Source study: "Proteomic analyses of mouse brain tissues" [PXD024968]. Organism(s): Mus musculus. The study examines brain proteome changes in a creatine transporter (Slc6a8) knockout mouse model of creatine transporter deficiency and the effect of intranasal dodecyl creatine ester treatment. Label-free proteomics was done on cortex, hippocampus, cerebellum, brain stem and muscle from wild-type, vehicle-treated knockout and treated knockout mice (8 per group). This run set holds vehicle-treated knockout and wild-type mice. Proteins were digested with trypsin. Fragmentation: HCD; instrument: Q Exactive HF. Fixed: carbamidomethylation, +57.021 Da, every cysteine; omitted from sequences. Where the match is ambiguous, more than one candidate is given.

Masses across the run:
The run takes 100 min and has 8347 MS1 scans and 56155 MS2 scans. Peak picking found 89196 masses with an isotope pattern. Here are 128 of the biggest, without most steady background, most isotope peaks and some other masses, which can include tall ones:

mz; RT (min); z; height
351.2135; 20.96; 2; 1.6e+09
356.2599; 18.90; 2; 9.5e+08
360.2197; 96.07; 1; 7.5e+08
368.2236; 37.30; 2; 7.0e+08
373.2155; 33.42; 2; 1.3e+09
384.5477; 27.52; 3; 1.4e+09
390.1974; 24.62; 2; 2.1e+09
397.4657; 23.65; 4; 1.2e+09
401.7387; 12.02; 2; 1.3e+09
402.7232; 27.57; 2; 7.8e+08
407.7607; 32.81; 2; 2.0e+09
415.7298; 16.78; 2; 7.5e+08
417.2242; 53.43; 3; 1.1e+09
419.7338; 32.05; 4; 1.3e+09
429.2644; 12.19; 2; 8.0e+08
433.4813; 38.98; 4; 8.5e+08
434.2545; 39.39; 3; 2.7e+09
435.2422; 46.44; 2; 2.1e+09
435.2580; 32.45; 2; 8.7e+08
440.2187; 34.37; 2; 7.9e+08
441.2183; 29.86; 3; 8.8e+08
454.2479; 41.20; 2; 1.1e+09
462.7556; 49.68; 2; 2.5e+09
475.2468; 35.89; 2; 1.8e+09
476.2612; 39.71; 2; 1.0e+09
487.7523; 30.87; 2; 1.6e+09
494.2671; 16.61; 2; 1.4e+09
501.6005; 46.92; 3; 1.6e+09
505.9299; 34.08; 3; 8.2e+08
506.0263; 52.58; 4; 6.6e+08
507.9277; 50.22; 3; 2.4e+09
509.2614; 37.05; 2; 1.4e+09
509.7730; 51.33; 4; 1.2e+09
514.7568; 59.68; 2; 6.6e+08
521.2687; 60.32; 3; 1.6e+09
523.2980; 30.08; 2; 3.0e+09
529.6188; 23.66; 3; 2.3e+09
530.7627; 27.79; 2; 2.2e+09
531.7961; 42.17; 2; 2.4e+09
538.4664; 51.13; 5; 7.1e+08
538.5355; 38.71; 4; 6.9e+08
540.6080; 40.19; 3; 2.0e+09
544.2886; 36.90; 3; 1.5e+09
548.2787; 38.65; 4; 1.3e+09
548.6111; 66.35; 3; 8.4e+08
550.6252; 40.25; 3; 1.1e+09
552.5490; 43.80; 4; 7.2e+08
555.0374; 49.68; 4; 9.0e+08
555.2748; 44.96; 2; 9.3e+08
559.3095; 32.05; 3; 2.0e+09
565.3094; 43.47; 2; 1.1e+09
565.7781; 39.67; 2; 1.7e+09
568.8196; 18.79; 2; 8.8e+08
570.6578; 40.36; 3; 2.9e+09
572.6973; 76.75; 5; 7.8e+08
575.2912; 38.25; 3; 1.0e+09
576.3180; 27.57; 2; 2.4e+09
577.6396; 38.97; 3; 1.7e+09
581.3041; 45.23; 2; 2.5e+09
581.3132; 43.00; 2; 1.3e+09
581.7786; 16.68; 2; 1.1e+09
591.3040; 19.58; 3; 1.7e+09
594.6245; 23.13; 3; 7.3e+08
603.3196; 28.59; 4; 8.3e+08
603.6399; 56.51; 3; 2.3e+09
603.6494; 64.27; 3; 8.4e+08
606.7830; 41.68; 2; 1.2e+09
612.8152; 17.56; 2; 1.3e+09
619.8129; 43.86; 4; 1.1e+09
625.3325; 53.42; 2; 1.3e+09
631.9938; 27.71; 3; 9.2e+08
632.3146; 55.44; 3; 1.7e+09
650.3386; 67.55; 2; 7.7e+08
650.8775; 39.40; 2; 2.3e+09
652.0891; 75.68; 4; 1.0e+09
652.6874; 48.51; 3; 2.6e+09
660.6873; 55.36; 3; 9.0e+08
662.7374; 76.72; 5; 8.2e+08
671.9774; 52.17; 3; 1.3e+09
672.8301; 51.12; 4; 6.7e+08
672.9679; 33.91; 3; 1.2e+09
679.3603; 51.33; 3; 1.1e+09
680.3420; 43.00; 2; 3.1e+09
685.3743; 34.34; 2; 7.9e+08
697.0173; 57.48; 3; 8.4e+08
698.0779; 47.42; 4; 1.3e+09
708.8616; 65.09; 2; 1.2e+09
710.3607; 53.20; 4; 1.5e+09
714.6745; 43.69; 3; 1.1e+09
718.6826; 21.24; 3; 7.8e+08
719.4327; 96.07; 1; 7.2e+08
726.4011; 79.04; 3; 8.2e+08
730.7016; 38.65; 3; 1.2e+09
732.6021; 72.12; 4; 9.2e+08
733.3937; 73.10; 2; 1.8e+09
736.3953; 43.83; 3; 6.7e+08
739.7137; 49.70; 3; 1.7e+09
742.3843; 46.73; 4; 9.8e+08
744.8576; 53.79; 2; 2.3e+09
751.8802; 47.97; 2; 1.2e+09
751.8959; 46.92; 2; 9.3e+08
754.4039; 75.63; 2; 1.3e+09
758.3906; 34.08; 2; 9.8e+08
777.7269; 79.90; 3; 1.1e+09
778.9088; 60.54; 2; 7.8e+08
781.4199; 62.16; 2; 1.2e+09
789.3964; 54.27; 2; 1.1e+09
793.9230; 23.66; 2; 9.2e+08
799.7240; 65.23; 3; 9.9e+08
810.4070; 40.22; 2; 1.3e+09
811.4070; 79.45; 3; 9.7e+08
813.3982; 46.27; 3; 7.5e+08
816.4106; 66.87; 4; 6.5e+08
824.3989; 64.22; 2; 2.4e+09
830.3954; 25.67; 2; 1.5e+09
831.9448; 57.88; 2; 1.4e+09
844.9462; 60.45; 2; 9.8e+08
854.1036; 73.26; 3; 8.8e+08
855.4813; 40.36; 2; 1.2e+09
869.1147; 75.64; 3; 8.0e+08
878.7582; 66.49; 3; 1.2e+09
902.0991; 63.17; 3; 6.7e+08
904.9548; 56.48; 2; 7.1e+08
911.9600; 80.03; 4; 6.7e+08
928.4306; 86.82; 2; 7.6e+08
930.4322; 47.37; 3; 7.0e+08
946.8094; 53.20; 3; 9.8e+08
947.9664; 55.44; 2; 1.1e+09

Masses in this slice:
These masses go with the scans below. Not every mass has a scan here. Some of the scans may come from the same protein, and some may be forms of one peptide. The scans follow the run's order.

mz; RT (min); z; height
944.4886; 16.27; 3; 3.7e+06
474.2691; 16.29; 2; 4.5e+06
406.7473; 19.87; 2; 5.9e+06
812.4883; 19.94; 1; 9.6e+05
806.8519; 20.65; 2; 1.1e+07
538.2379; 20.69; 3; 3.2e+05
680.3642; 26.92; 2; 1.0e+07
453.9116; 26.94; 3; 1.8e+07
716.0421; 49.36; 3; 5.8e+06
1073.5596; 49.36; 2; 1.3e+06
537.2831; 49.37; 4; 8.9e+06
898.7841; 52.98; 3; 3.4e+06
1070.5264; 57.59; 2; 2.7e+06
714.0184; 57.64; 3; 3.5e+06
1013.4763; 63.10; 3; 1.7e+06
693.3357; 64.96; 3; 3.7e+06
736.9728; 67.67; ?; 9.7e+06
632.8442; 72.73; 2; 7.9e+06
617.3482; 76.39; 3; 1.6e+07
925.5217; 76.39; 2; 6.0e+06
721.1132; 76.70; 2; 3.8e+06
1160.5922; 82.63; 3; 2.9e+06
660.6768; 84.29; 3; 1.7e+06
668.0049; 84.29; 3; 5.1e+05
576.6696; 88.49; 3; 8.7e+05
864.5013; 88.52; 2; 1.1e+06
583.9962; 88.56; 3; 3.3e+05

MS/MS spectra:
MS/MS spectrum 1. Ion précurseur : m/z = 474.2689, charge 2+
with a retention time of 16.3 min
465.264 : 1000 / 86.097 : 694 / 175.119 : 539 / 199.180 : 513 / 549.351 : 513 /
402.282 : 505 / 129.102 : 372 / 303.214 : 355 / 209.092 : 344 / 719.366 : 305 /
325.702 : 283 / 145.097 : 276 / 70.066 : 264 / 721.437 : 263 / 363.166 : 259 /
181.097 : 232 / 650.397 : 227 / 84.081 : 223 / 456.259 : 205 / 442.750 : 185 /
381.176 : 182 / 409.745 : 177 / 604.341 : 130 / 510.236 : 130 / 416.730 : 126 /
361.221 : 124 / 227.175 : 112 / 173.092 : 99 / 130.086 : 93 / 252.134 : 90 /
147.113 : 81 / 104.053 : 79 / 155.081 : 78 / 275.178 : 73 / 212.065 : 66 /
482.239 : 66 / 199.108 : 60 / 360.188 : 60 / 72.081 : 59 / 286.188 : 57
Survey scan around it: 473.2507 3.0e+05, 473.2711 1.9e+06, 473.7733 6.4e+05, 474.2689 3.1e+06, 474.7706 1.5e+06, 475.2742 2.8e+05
Proposed peptides:
1. EPATFVKR (prob. 99%)
From: Titin (Ttn, A2ASS6)
Assigned peaks: 70.066 Imm-P; 72.081 Imm-V; 84.081 Imm-K-NH3; 145.097 AT-CO internal; 155.081 AT-H2O internal; 173.092 AT internal; 175.119 y1; 199.108 a2; 209.092 b2-H2O; 275.178 y4^2; 286.188 y2-NH3; 303.214 y2; 325.702 y5^2; 361.221 y6^2; 381.176 b4-H2O; 402.282 y3; 409.745 y7^2; 465.264 precursor-H2O^2; 549.351 y4; 650.397 y5; 721.437 y6

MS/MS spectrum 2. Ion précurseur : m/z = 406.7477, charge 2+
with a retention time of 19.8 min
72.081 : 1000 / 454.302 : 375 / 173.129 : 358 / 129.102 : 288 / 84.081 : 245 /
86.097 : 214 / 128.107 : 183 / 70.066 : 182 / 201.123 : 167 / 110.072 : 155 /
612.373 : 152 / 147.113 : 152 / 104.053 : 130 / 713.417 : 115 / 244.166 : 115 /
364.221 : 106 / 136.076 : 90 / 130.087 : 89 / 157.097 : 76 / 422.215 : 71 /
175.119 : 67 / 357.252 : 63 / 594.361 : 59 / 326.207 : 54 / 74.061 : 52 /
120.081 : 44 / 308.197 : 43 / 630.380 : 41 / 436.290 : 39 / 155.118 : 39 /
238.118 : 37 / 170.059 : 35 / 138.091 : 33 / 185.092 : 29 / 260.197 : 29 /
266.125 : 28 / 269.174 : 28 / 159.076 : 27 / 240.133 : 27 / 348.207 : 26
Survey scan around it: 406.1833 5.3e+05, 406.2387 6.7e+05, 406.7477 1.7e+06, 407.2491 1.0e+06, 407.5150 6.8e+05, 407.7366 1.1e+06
Proposed peptides:
1. VTGTPPIK (prob. 99%)
From: Titin (Ttn, A2ASS6)
Assigned peaks: 70.066 Imm-P; 72.081 Imm-V; 74.061 Imm-T; 84.081 Imm-K-NH3; 86.097 Imm-L/I; 129.102 y1-H2O; 130.087 y1-NH3; 147.113 y1; 159.076 TG internal; 173.129 a2; 201.123 b2; 240.133 b3-H2O; 260.197 y2; 269.174 y5-H2O^2; 308.197 PPI internal; 348.207 y7-H2O^2; 357.252 y3; 436.290 y4-H2O; 454.302 y4; 594.361 y6-H2O; 612.373 y6; 713.417 y7

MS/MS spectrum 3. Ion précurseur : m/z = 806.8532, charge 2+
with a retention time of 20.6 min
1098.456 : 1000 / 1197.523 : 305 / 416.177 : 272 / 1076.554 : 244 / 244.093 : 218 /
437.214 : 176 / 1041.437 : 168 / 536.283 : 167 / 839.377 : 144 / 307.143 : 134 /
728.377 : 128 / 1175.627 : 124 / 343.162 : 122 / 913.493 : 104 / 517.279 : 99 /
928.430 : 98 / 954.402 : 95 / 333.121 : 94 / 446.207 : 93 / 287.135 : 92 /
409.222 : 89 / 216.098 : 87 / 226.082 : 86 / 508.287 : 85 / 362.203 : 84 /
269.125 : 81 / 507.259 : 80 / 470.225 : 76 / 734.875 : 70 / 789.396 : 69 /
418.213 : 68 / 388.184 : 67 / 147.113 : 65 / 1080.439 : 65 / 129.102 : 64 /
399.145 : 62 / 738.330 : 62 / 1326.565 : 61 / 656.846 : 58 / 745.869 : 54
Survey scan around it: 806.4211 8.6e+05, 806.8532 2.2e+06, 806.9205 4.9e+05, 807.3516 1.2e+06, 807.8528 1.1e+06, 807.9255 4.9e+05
Proposed peptides:
1. ATNEVGSDTCACTVK (prob. 99%)
From: Titin (Ttn, A2ASS6)
Assigned peaks: 129.102 y1-H2O; 147.113 y1; 216.098 TN internal; 226.082 NE-H2O internal; 244.093 NE internal; 269.125 b3-H2O; 287.135 b3; 333.121 TCA internal; 343.162 NEV internal; 388.184 a4; 416.177 b4; 507.259 y4; 738.330 y6; 839.377 y7; 954.402 y8; 1041.437 y9; 1080.439 y10-H2O; 1098.456 y10; 1197.523 y11; 1326.565 y12
Likely interfering peptide: VEAHVYGKPNPICK, charge 2, m/z 806.42; its peaks: 307.143 y2; 437.214 b4; 517.279 y4; 536.283 b5; 728.377 y6; 913.493 y8; 1076.554 y9; 1175.627 y10

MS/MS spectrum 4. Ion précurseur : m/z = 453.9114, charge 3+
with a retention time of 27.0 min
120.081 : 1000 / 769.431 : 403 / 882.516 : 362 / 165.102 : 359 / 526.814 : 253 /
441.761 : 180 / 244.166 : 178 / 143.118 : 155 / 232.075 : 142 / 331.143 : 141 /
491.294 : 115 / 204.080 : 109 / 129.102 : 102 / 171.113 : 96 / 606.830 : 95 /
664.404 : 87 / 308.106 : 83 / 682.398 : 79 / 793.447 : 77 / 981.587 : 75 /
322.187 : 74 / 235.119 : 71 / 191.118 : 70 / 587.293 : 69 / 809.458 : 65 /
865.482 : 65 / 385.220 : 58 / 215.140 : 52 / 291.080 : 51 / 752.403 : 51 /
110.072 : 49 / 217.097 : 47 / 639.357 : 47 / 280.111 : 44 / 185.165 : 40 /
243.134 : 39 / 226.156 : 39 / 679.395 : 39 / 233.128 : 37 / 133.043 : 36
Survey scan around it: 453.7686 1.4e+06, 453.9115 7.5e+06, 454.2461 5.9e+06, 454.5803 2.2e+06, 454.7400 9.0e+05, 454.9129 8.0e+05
Proposed peptides:
1. FCAVISGRPQPK (prob. 99%)
From: Titin (Ttn, A2ASS6)
Assigned peaks: 120.081 Imm-F; 129.102 y1-H2O; 133.043 Imm-C(cam); 143.118 AV-CO internal; 171.113 AV internal; 204.080 CA-CO internal; 226.156 y2-H2O; 232.075 CA internal; 244.166 y2; 280.111 a2; 308.106 b2; 331.143 CAV internal; 385.220 y7^2; 441.761 y8^2; 491.294 y9^2; 526.814 y10^2; 606.830 y11^2; 682.398 y6; 752.403 y7-NH3; 769.431 y7; 865.482 y8-NH3; 882.516 y8; 981.587 y9

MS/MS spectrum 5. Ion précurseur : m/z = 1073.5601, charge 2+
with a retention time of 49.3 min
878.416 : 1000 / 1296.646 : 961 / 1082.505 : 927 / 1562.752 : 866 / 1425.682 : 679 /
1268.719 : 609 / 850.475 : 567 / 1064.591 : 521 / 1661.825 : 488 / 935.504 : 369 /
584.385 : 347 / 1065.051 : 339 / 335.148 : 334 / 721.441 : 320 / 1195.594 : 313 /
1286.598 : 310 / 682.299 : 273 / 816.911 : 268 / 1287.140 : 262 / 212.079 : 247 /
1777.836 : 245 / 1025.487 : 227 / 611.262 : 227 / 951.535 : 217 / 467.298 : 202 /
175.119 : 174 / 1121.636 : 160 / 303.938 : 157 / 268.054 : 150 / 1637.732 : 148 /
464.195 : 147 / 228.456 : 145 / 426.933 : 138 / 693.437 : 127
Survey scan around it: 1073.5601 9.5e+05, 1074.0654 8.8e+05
Proposed peptides:
1. KLKDVHETLGFPVAFECR (prob. 99%)
From: Titin (Ttn, A2ASS6)
Assigned peaks: 175.119 y1; 335.148 y2; 464.195 y3; 467.298 b4-H2O; 584.385 b5; 611.262 y4; 682.299 y5; 693.437 a6; 721.441 b6; 850.475 b7; 878.416 y7; 951.535 b8; 1025.487 y8; 1064.591 b9; 1065.051 precursor-NH3^2; 1082.505 y9; 1121.636 b10; 1195.594 y10; 1268.719 b11; 1296.646 y11; 1425.682 y12; 1562.752 y13; 1661.825 y14

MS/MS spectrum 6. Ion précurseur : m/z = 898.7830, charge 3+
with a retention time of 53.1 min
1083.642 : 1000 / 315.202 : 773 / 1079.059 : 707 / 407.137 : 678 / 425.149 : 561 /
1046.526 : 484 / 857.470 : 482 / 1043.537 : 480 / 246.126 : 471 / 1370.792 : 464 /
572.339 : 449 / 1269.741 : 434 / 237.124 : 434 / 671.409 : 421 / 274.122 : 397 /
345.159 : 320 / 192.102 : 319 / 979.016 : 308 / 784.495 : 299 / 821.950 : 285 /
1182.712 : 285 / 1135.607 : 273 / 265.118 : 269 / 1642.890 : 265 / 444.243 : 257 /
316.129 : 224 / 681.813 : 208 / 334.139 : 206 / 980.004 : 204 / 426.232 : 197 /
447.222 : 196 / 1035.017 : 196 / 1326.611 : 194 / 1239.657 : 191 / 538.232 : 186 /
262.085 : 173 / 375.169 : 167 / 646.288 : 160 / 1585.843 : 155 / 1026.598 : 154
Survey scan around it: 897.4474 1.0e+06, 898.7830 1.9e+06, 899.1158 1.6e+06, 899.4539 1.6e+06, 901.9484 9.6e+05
Proposed peptides:
1. YTCLAENEAGSQTSVGELIVKEPAK (prob. 99%)
From: Titin (Ttn, A2ASS6)
Assigned peaks: 237.124 a2; 246.126 CL-CO internal; 262.085 TC internal; 265.118 b2; 274.122 CL internal; 315.202 y3; 345.159 CLA internal; 375.169 TCL internal; 407.137 b3-H2O; 425.149 b3; 426.232 y4-H2O; 444.243 y4; 538.232 b4; 572.339 y5; 671.409 y6; 784.495 y7; 821.950 y16^2; 857.470 y17^2; 979.016 y19^2; 1035.017 y20-NH3^2; 1043.537 y20^2; 1079.059 y21^2; 1083.642 y10; 1135.607 y22^2; 1182.712 y11; 1269.741 y12; 1370.792 y13; 1642.890 y16

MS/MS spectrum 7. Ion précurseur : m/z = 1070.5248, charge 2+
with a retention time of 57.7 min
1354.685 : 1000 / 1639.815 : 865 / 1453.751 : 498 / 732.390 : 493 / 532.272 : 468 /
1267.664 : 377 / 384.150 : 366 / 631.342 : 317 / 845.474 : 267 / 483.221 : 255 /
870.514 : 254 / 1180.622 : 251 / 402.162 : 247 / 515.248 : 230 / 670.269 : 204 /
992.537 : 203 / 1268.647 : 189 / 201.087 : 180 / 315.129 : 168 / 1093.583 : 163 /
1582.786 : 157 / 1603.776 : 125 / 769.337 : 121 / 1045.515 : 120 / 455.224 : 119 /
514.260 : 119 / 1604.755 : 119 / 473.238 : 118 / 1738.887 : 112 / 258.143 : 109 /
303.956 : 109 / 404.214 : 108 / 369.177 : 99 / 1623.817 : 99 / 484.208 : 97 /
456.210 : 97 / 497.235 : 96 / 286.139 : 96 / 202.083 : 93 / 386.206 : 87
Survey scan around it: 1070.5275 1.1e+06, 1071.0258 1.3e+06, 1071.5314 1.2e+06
Proposed peptides:
1. AENSVGEVSSSTFLTVQEQK (prob. 99%)
From: Titin (Ttn, A2ASS6)
Assigned peaks: 201.087 b2; 202.083 NS internal; 258.143 y2-NH3; 286.139 VGE internal; 315.129 b3; 384.150 b4-H2O; 386.206 y3-H2O; 402.162 b4; 404.214 y3; 483.221 b5-H2O; 484.208 b5-NH3; 514.260 y4-H2O; 515.248 y4-NH3; 532.272 y4; 631.342 y5; 670.269 b7-NH3; 732.390 y6; 769.337 b8-NH3; 845.474 y7; 992.537 y8; 1093.583 y9; 1180.622 y10; 1267.664 y11; 1354.685 y12; 1453.751 y13; 1582.786 y14; 1639.815 y15; 1738.887 y16

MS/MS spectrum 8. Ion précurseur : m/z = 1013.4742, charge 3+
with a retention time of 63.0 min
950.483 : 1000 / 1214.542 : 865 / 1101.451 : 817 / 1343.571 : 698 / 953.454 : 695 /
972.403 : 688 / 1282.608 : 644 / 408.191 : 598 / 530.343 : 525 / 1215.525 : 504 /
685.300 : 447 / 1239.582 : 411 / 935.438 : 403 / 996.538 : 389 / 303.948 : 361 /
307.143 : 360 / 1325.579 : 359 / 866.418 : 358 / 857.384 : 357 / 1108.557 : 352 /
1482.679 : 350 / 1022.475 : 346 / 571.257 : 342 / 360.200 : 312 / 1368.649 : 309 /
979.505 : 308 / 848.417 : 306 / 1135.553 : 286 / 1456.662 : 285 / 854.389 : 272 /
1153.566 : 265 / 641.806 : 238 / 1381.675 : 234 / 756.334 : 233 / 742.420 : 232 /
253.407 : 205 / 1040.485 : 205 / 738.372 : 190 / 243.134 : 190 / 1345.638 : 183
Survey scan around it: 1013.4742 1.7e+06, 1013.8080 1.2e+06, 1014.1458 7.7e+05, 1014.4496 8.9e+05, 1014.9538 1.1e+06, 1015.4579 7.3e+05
Proposed peptides:
1. LVCHENTVSLEVSNLELEDTANYTCK (prob. 99%)
From: Titin (Ttn, A2ASS6)
Assigned peaks: 243.134 LE internal; 307.143 y2; 408.191 y3; 571.257 y4; 641.806 b11^2; 685.300 y5; 756.334 y6; 848.417 b15^2; 854.389 b7; 857.384 y7; 935.438 b8-H2O; 953.454 b8; 972.403 y8; 1022.475 b9-H2O; 1040.485 b9; 1101.451 y9; 1135.553 b10-H2O; 1153.566 b10; 1214.542 y10; 1282.608 b11; 1325.579 y11-H2O; 1343.571 y11; 1381.675 b12; 1456.662 y12

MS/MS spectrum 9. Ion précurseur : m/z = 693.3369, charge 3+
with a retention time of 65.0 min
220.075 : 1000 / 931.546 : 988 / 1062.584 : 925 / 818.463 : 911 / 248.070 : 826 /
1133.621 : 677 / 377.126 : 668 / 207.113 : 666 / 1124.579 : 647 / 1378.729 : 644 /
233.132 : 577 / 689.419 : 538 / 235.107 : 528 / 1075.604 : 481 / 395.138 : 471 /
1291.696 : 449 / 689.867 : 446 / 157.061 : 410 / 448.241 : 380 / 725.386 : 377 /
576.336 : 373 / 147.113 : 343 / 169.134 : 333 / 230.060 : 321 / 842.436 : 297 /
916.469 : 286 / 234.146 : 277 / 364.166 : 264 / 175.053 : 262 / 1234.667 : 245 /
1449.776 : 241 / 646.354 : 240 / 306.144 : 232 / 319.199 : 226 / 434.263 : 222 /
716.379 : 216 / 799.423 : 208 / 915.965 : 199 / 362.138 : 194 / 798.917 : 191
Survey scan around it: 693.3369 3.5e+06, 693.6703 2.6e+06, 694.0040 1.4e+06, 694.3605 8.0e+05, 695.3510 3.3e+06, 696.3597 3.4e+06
Proposed peptides:
1. CSFSFASGTAMLELKETAK (prob. 99%)
From: Titin (Ttn, A2ASS6)
Assigned peaks: 147.113 y1; 207.113 SF-CO internal; 220.075 a2; 230.060 b2-H2O; 235.107 SF internal; 248.070 b2; 306.144 SFA internal; 319.199 y3; 377.126 b3-H2O; 395.138 b3; 448.241 y4; 576.336 y5; 646.354 y12^2; 689.419 y6; 689.867 y13^2; 716.379 y14-H2O^2; 725.386 y14^2; 798.917 y15^2; 799.423 y15^2 iso1; 818.463 y7; 842.436 y16^2; 915.965 y17^2; 916.469 y17^2 iso1; 931.546 y8; 1062.584 y9; 1133.621 y10; 1234.667 y11; 1291.696 y12; 1378.729 y13; 1449.776 y14

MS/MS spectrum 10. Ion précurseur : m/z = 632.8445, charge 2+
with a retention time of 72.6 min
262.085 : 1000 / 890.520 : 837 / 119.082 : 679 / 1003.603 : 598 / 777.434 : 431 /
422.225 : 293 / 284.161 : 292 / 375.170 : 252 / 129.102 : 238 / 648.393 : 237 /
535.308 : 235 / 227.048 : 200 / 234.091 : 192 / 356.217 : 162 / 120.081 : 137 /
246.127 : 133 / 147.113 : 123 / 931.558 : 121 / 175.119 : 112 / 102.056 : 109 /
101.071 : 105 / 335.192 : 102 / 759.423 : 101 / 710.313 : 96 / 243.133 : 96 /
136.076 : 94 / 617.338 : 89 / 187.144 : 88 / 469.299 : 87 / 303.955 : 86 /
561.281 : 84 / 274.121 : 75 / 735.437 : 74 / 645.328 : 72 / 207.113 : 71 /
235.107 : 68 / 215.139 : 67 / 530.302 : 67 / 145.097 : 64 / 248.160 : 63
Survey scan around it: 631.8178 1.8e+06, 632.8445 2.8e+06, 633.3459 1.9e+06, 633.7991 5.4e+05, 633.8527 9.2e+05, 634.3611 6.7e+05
Proposed peptides:
1. TCILEILSSTK (prob. 99%)
From: Titin (Ttn, A2ASS6)
Assigned peaks: 102.056 Imm-E; 129.102 y1-H2O; 147.113 y1; 215.139 LE-CO internal; 234.091 a2; 243.133 LE internal; 246.127 CI-CO internal; 248.160 y2; 262.085 b2; 274.121 CI internal; 335.192 y3; 356.217 ILE internal; 375.170 b3; 422.225 y4; 469.299 ILEI internal; 535.308 y5; 648.393 y6; 759.423 y7-H2O; 777.434 y7; 890.520 y8; 1003.603 y9

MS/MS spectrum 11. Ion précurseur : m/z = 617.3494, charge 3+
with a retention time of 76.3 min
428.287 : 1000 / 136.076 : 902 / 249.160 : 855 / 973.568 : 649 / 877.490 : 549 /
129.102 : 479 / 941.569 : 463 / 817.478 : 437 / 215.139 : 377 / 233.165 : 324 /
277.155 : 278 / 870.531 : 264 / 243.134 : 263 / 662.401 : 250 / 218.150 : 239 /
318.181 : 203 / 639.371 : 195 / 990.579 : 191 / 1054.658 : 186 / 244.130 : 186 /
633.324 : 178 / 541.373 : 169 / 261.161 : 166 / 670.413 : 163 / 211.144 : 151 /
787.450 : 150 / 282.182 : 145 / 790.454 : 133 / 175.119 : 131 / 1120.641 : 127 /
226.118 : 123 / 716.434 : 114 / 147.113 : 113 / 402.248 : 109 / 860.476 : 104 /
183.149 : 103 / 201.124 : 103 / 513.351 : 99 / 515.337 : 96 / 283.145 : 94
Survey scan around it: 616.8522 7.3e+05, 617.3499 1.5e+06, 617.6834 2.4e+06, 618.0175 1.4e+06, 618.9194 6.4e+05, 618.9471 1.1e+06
Proposed peptides:
1. IYFEDKIASLEIPLAK (prob. 99%)
From: Titin (Ttn, A2ASS6)
Assigned peaks: 129.102 y1-H2O; 136.076 Imm-Y; 147.113 y1; 183.149 IP-CO internal; 201.124 y2-NH3; 211.144 IP internal; 215.139 LE-CO internal; 218.150 y2; 243.134 LE internal; 244.130 DK internal; 249.160 a2; 277.155 b2; 282.182 PLA internal; 428.287 y4; 541.373 y5; 670.413 y6; 787.450 y14^2; 870.531 y8; 941.569 y9; 1054.658 y10
Likely interfering peptide: IFGVTTLDIVR, charge 2, m/z 617.36; its peaks: 175.119 y1; 261.161 b2; 318.181 b3; 716.434 y6; 817.478 y7; 973.568 y9; 1120.641 y10

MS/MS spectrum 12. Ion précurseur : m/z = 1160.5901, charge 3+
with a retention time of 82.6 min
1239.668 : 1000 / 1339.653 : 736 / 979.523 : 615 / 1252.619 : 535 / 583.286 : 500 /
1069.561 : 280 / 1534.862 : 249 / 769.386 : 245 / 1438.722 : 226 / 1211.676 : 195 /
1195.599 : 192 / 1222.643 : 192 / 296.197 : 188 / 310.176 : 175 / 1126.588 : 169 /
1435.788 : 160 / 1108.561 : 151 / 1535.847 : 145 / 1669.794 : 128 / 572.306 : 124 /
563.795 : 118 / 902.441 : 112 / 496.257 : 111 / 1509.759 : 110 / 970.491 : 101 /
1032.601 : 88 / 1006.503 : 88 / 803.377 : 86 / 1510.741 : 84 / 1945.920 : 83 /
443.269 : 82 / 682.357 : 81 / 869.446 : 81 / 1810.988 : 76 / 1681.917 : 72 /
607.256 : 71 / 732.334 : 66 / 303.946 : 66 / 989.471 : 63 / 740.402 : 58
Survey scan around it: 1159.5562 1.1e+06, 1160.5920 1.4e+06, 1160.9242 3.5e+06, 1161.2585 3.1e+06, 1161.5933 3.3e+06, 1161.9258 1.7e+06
Proposed peptides:
1. QLRDVQETVGLPVVFECAVSGSEPISVSWYK (prob. 99%)
From: Titin (Ttn, A2ASS6)
Assigned peaks: 296.197 PVV internal; 310.176 y2; 443.269 PVVF internal; 496.257 y3; 563.795 b10^2; 572.306 PVVFE internal; 583.286 y4; 682.357 y5; 732.334 PVVFEC internal; 740.402 b6; 769.386 y6; 869.446 b7; 970.491 b8; 979.523 y8; 1069.561 b9; 1108.561 y9; 1126.588 b10; 1195.599 y10; 1211.676 a11; 1222.643 b11-NH3; 1239.668 b11; 1252.619 y11; 1339.653 y12; 1435.788 b13; 1438.722 y13; 1509.759 y14; 1534.862 b14; 1669.794 y15; 1681.917 b15; 1810.988 b16

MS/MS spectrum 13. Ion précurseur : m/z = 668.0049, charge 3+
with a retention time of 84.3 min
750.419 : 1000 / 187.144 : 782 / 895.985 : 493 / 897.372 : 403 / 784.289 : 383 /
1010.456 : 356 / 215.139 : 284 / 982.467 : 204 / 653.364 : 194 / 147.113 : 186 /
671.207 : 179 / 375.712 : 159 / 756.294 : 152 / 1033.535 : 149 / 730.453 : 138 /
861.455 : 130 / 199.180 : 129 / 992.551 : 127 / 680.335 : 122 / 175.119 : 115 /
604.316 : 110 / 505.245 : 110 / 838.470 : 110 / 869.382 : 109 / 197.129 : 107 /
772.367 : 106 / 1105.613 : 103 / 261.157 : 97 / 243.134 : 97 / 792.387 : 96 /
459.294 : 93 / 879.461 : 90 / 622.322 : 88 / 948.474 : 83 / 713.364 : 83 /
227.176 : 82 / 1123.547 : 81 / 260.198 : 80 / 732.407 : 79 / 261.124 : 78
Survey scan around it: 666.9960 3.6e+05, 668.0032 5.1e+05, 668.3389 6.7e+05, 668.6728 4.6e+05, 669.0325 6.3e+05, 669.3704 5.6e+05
Proposed peptides:
1. DSCSAQILILEPPYFVK plus a sodium ion in place of a proton (+21.982 Da), site not determined (prob. 90%)
From: Titin (Ttn, A2ASS6)
Assigned peaks: 147.113 y1; 197.129 y3^2; 199.180 IL-CO internal; 215.139 LE-CO internal; 227.176 IL internal; 243.134 LE internal; 261.124 PY internal; 375.712 y6^2; 505.245 PPYF internal; 604.316 PPYFV internal; 653.364 y5; 671.207 b6; 750.419 y6; 756.294 a7; 784.289 b7; 861.455 y7-H2O; 869.382 a8; 879.461 y7; 897.372 b8; 982.467 a9; 992.551 y8; 1010.456 b9; 1105.613 y9; 1123.547 b10

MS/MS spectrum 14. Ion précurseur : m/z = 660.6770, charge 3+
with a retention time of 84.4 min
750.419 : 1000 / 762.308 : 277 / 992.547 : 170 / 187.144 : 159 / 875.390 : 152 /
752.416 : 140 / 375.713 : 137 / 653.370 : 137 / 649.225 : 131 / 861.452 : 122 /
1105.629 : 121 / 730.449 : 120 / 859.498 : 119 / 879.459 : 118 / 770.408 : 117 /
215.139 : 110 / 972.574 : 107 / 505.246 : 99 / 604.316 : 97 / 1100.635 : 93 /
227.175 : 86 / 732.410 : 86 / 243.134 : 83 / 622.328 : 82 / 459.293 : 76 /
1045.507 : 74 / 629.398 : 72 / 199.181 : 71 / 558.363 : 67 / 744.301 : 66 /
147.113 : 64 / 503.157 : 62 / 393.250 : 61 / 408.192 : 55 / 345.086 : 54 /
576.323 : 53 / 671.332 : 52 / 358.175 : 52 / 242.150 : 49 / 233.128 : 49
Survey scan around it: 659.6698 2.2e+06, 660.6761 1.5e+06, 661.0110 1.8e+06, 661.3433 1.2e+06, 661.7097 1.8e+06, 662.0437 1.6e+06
Against scan 13, this peptide measures about 21.98 Da lighter. Shared peaks include scan 13's y1, y5, y6, y6^2, y7, y8 and y9. Moved by the same mass: that scan's b6 to 649.225, b7 to 762.308, b8 to 875.390.
Proposed peptides:
1. DSCSAQILILEPPYFVK (prob. 99%)
From: Titin (Ttn, A2ASS6)
Assigned peaks: 147.113 y1; 199.181 IL-CO internal; 215.139 LE-CO internal; 227.175 IL internal; 242.150 QI internal; 243.134 LE internal; 345.086 b3-H2O; 358.175 PPY internal; 375.713 y6^2; 393.250 y3; 408.192 PYF internal; 503.157 b5-H2O; 505.246 PPYF internal; 604.316 PPYFV internal; 649.225 b6; 653.370 y5; 744.301 b7-H2O; 750.419 y6; 762.308 b7; 861.452 y7-H2O; 875.390 b8; 879.459 y7; 992.547 y8; 1105.629 y9

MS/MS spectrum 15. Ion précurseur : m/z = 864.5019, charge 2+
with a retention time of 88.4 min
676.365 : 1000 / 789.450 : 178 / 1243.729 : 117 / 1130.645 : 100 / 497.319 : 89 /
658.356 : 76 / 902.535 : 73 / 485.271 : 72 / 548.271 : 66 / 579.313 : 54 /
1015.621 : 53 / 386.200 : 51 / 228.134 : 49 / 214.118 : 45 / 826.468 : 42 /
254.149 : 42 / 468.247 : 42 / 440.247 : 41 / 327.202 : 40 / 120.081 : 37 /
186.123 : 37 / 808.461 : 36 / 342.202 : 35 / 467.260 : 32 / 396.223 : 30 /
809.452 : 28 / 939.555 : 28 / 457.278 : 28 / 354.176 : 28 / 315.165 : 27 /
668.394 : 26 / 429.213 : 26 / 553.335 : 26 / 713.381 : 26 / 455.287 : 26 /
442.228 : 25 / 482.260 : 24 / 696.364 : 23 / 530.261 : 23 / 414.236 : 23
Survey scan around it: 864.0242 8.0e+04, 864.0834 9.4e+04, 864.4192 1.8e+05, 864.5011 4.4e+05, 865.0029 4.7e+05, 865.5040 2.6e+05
Proposed peptides:
1. ASINVLDLIIPPSFTK (prob. 99%)
From: Titin (Ttn, A2ASS6)
Assigned peaks: 120.081 Imm-F; 186.123 NV-CO internal; 214.118 NV internal; 228.134 IN internal; 254.149 b3-H2O; 315.165 SIN internal; 327.202 INV internal; 342.202 LDL internal; 386.200 b4; 414.236 SINV internal; 429.213 PPSF internal; 442.228 NVLD internal; 455.287 LDLI internal; 457.278 a5; 467.260 b5-H2O; 468.247 b5-NH3; 482.260 y4; 485.271 b5; 530.261 PPSFT internal; 579.313 y5; 658.356 y6-H2O; 676.365 y6; 713.381 b7; 789.450 y7; 808.461 b8-H2O; 826.468 b8; 902.535 y8; 939.555 b9; 1015.621 y9; 1130.645 y10; 1243.729 y11

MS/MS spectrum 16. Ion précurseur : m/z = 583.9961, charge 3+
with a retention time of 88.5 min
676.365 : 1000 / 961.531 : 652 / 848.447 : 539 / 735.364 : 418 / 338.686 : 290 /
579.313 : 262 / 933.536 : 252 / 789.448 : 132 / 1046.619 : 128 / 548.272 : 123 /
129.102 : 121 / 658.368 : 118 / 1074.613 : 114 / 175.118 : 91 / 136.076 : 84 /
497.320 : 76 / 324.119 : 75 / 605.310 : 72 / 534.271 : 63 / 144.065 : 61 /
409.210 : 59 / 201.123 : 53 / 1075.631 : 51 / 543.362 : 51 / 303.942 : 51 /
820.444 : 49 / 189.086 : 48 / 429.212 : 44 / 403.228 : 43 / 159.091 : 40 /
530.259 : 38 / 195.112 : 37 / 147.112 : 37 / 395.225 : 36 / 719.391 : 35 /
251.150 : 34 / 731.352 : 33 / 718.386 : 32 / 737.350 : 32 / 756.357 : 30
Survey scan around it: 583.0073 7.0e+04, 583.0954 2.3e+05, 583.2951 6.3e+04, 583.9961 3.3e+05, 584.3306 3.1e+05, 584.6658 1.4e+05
Proposed peptides:
1. ASINVLDLIIPPSFTK plus a sodium ion in place of a proton (+21.982 Da), site not determined (prob. 40%)
2. anything else (prob. 60%)
From: Titin (Ttn, A2ASS6), if the peptide is right
Assigned peaks: 129.102 y1-H2O; 147.112 y1; 195.112 PP internal; 201.123 SI internal; 338.686 y6^2; 395.225 y3; 429.212 PPSF internal; 530.259 PPSFT internal; 579.313 y5; 676.365 y6; 735.364 b7; 789.448 y7; 848.447 b8; 933.536 a9; 961.531 b9; 1046.619 a10; 1074.613 b10

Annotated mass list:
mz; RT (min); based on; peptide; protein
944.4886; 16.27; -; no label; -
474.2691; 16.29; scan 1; EPATFVKR; Ttn
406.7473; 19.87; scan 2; VTGTPPIK; Ttn
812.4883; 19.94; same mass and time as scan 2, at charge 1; VTGTPPIK; Ttn
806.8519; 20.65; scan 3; ATNEVGSDTCACTVK; Ttn
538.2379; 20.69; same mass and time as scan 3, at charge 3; ATNEVGSDTCACTVK; Ttn
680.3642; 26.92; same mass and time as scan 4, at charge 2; FCAVISGRPQPK; Ttn
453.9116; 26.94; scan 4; FCAVISGRPQPK; Ttn
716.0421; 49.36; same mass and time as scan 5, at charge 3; KLKDVHETLGFPVAFECR; Ttn
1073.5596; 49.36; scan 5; KLKDVHETLGFPVAFECR; Ttn
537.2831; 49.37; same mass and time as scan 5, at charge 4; KLKDVHETLGFPVAFECR; Ttn
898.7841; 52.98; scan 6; YTCLAENEAGSQTSVGELIVKEPAK; Ttn
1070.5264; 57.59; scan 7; AENSVGEVSSSTFLTVQEQK; Ttn
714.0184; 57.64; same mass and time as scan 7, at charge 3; AENSVGEVSSSTFLTVQEQK; Ttn
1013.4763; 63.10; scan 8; LVCHENTVSLEVSNLELEDTANYTCK; Ttn
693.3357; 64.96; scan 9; CSFSFASGTAMLELKETAK; Ttn
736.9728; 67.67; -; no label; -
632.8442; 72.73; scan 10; TCILEILSSTK; Ttn
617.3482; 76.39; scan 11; IYFEDKIASLEIPLAK; Ttn
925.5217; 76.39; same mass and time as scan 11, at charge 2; IYFEDKIASLEIPLAK; Ttn
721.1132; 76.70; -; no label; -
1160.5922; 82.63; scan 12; QLRDVQETVGLPVVFECAVSGSEPISVSWYK; Ttn
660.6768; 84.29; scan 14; DSCSAQILILEPPYFVK; Ttn
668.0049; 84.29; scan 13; DSCSAQILILEPPYFVK, carrying a sodium ion in place of a proton (+21.982 Da) at an undetermined site; Ttn
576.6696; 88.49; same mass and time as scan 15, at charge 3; ASINVLDLIIPPSFTK; Ttn
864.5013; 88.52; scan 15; ASINVLDLIIPPSFTK; Ttn
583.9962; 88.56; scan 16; ASINVLDLIIPPSFTK with a sodium ion in place of a proton (+21.982 Da); the site is not settled (only a guess); Ttn, if the peptide is right

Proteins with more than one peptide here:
- Scans 1, 2, 3, 4, 5, 6, 7, 8, 9, 10, 11, 12, 13, 14 and 15: 14 peptides of Titin (Ttn, A2ASS6). These scans cover residues 3264-3275, 4580-4595, 4882-4906, 5211-5218, 5552-5567, 6173-6198, 6928-6938, 7420-7434, 7813-7820, 8009-8026, 8837-8853, 8923-8942, 8950-8980 and 9280-9298 of its 35213 residues. Scan 16 may belong here too.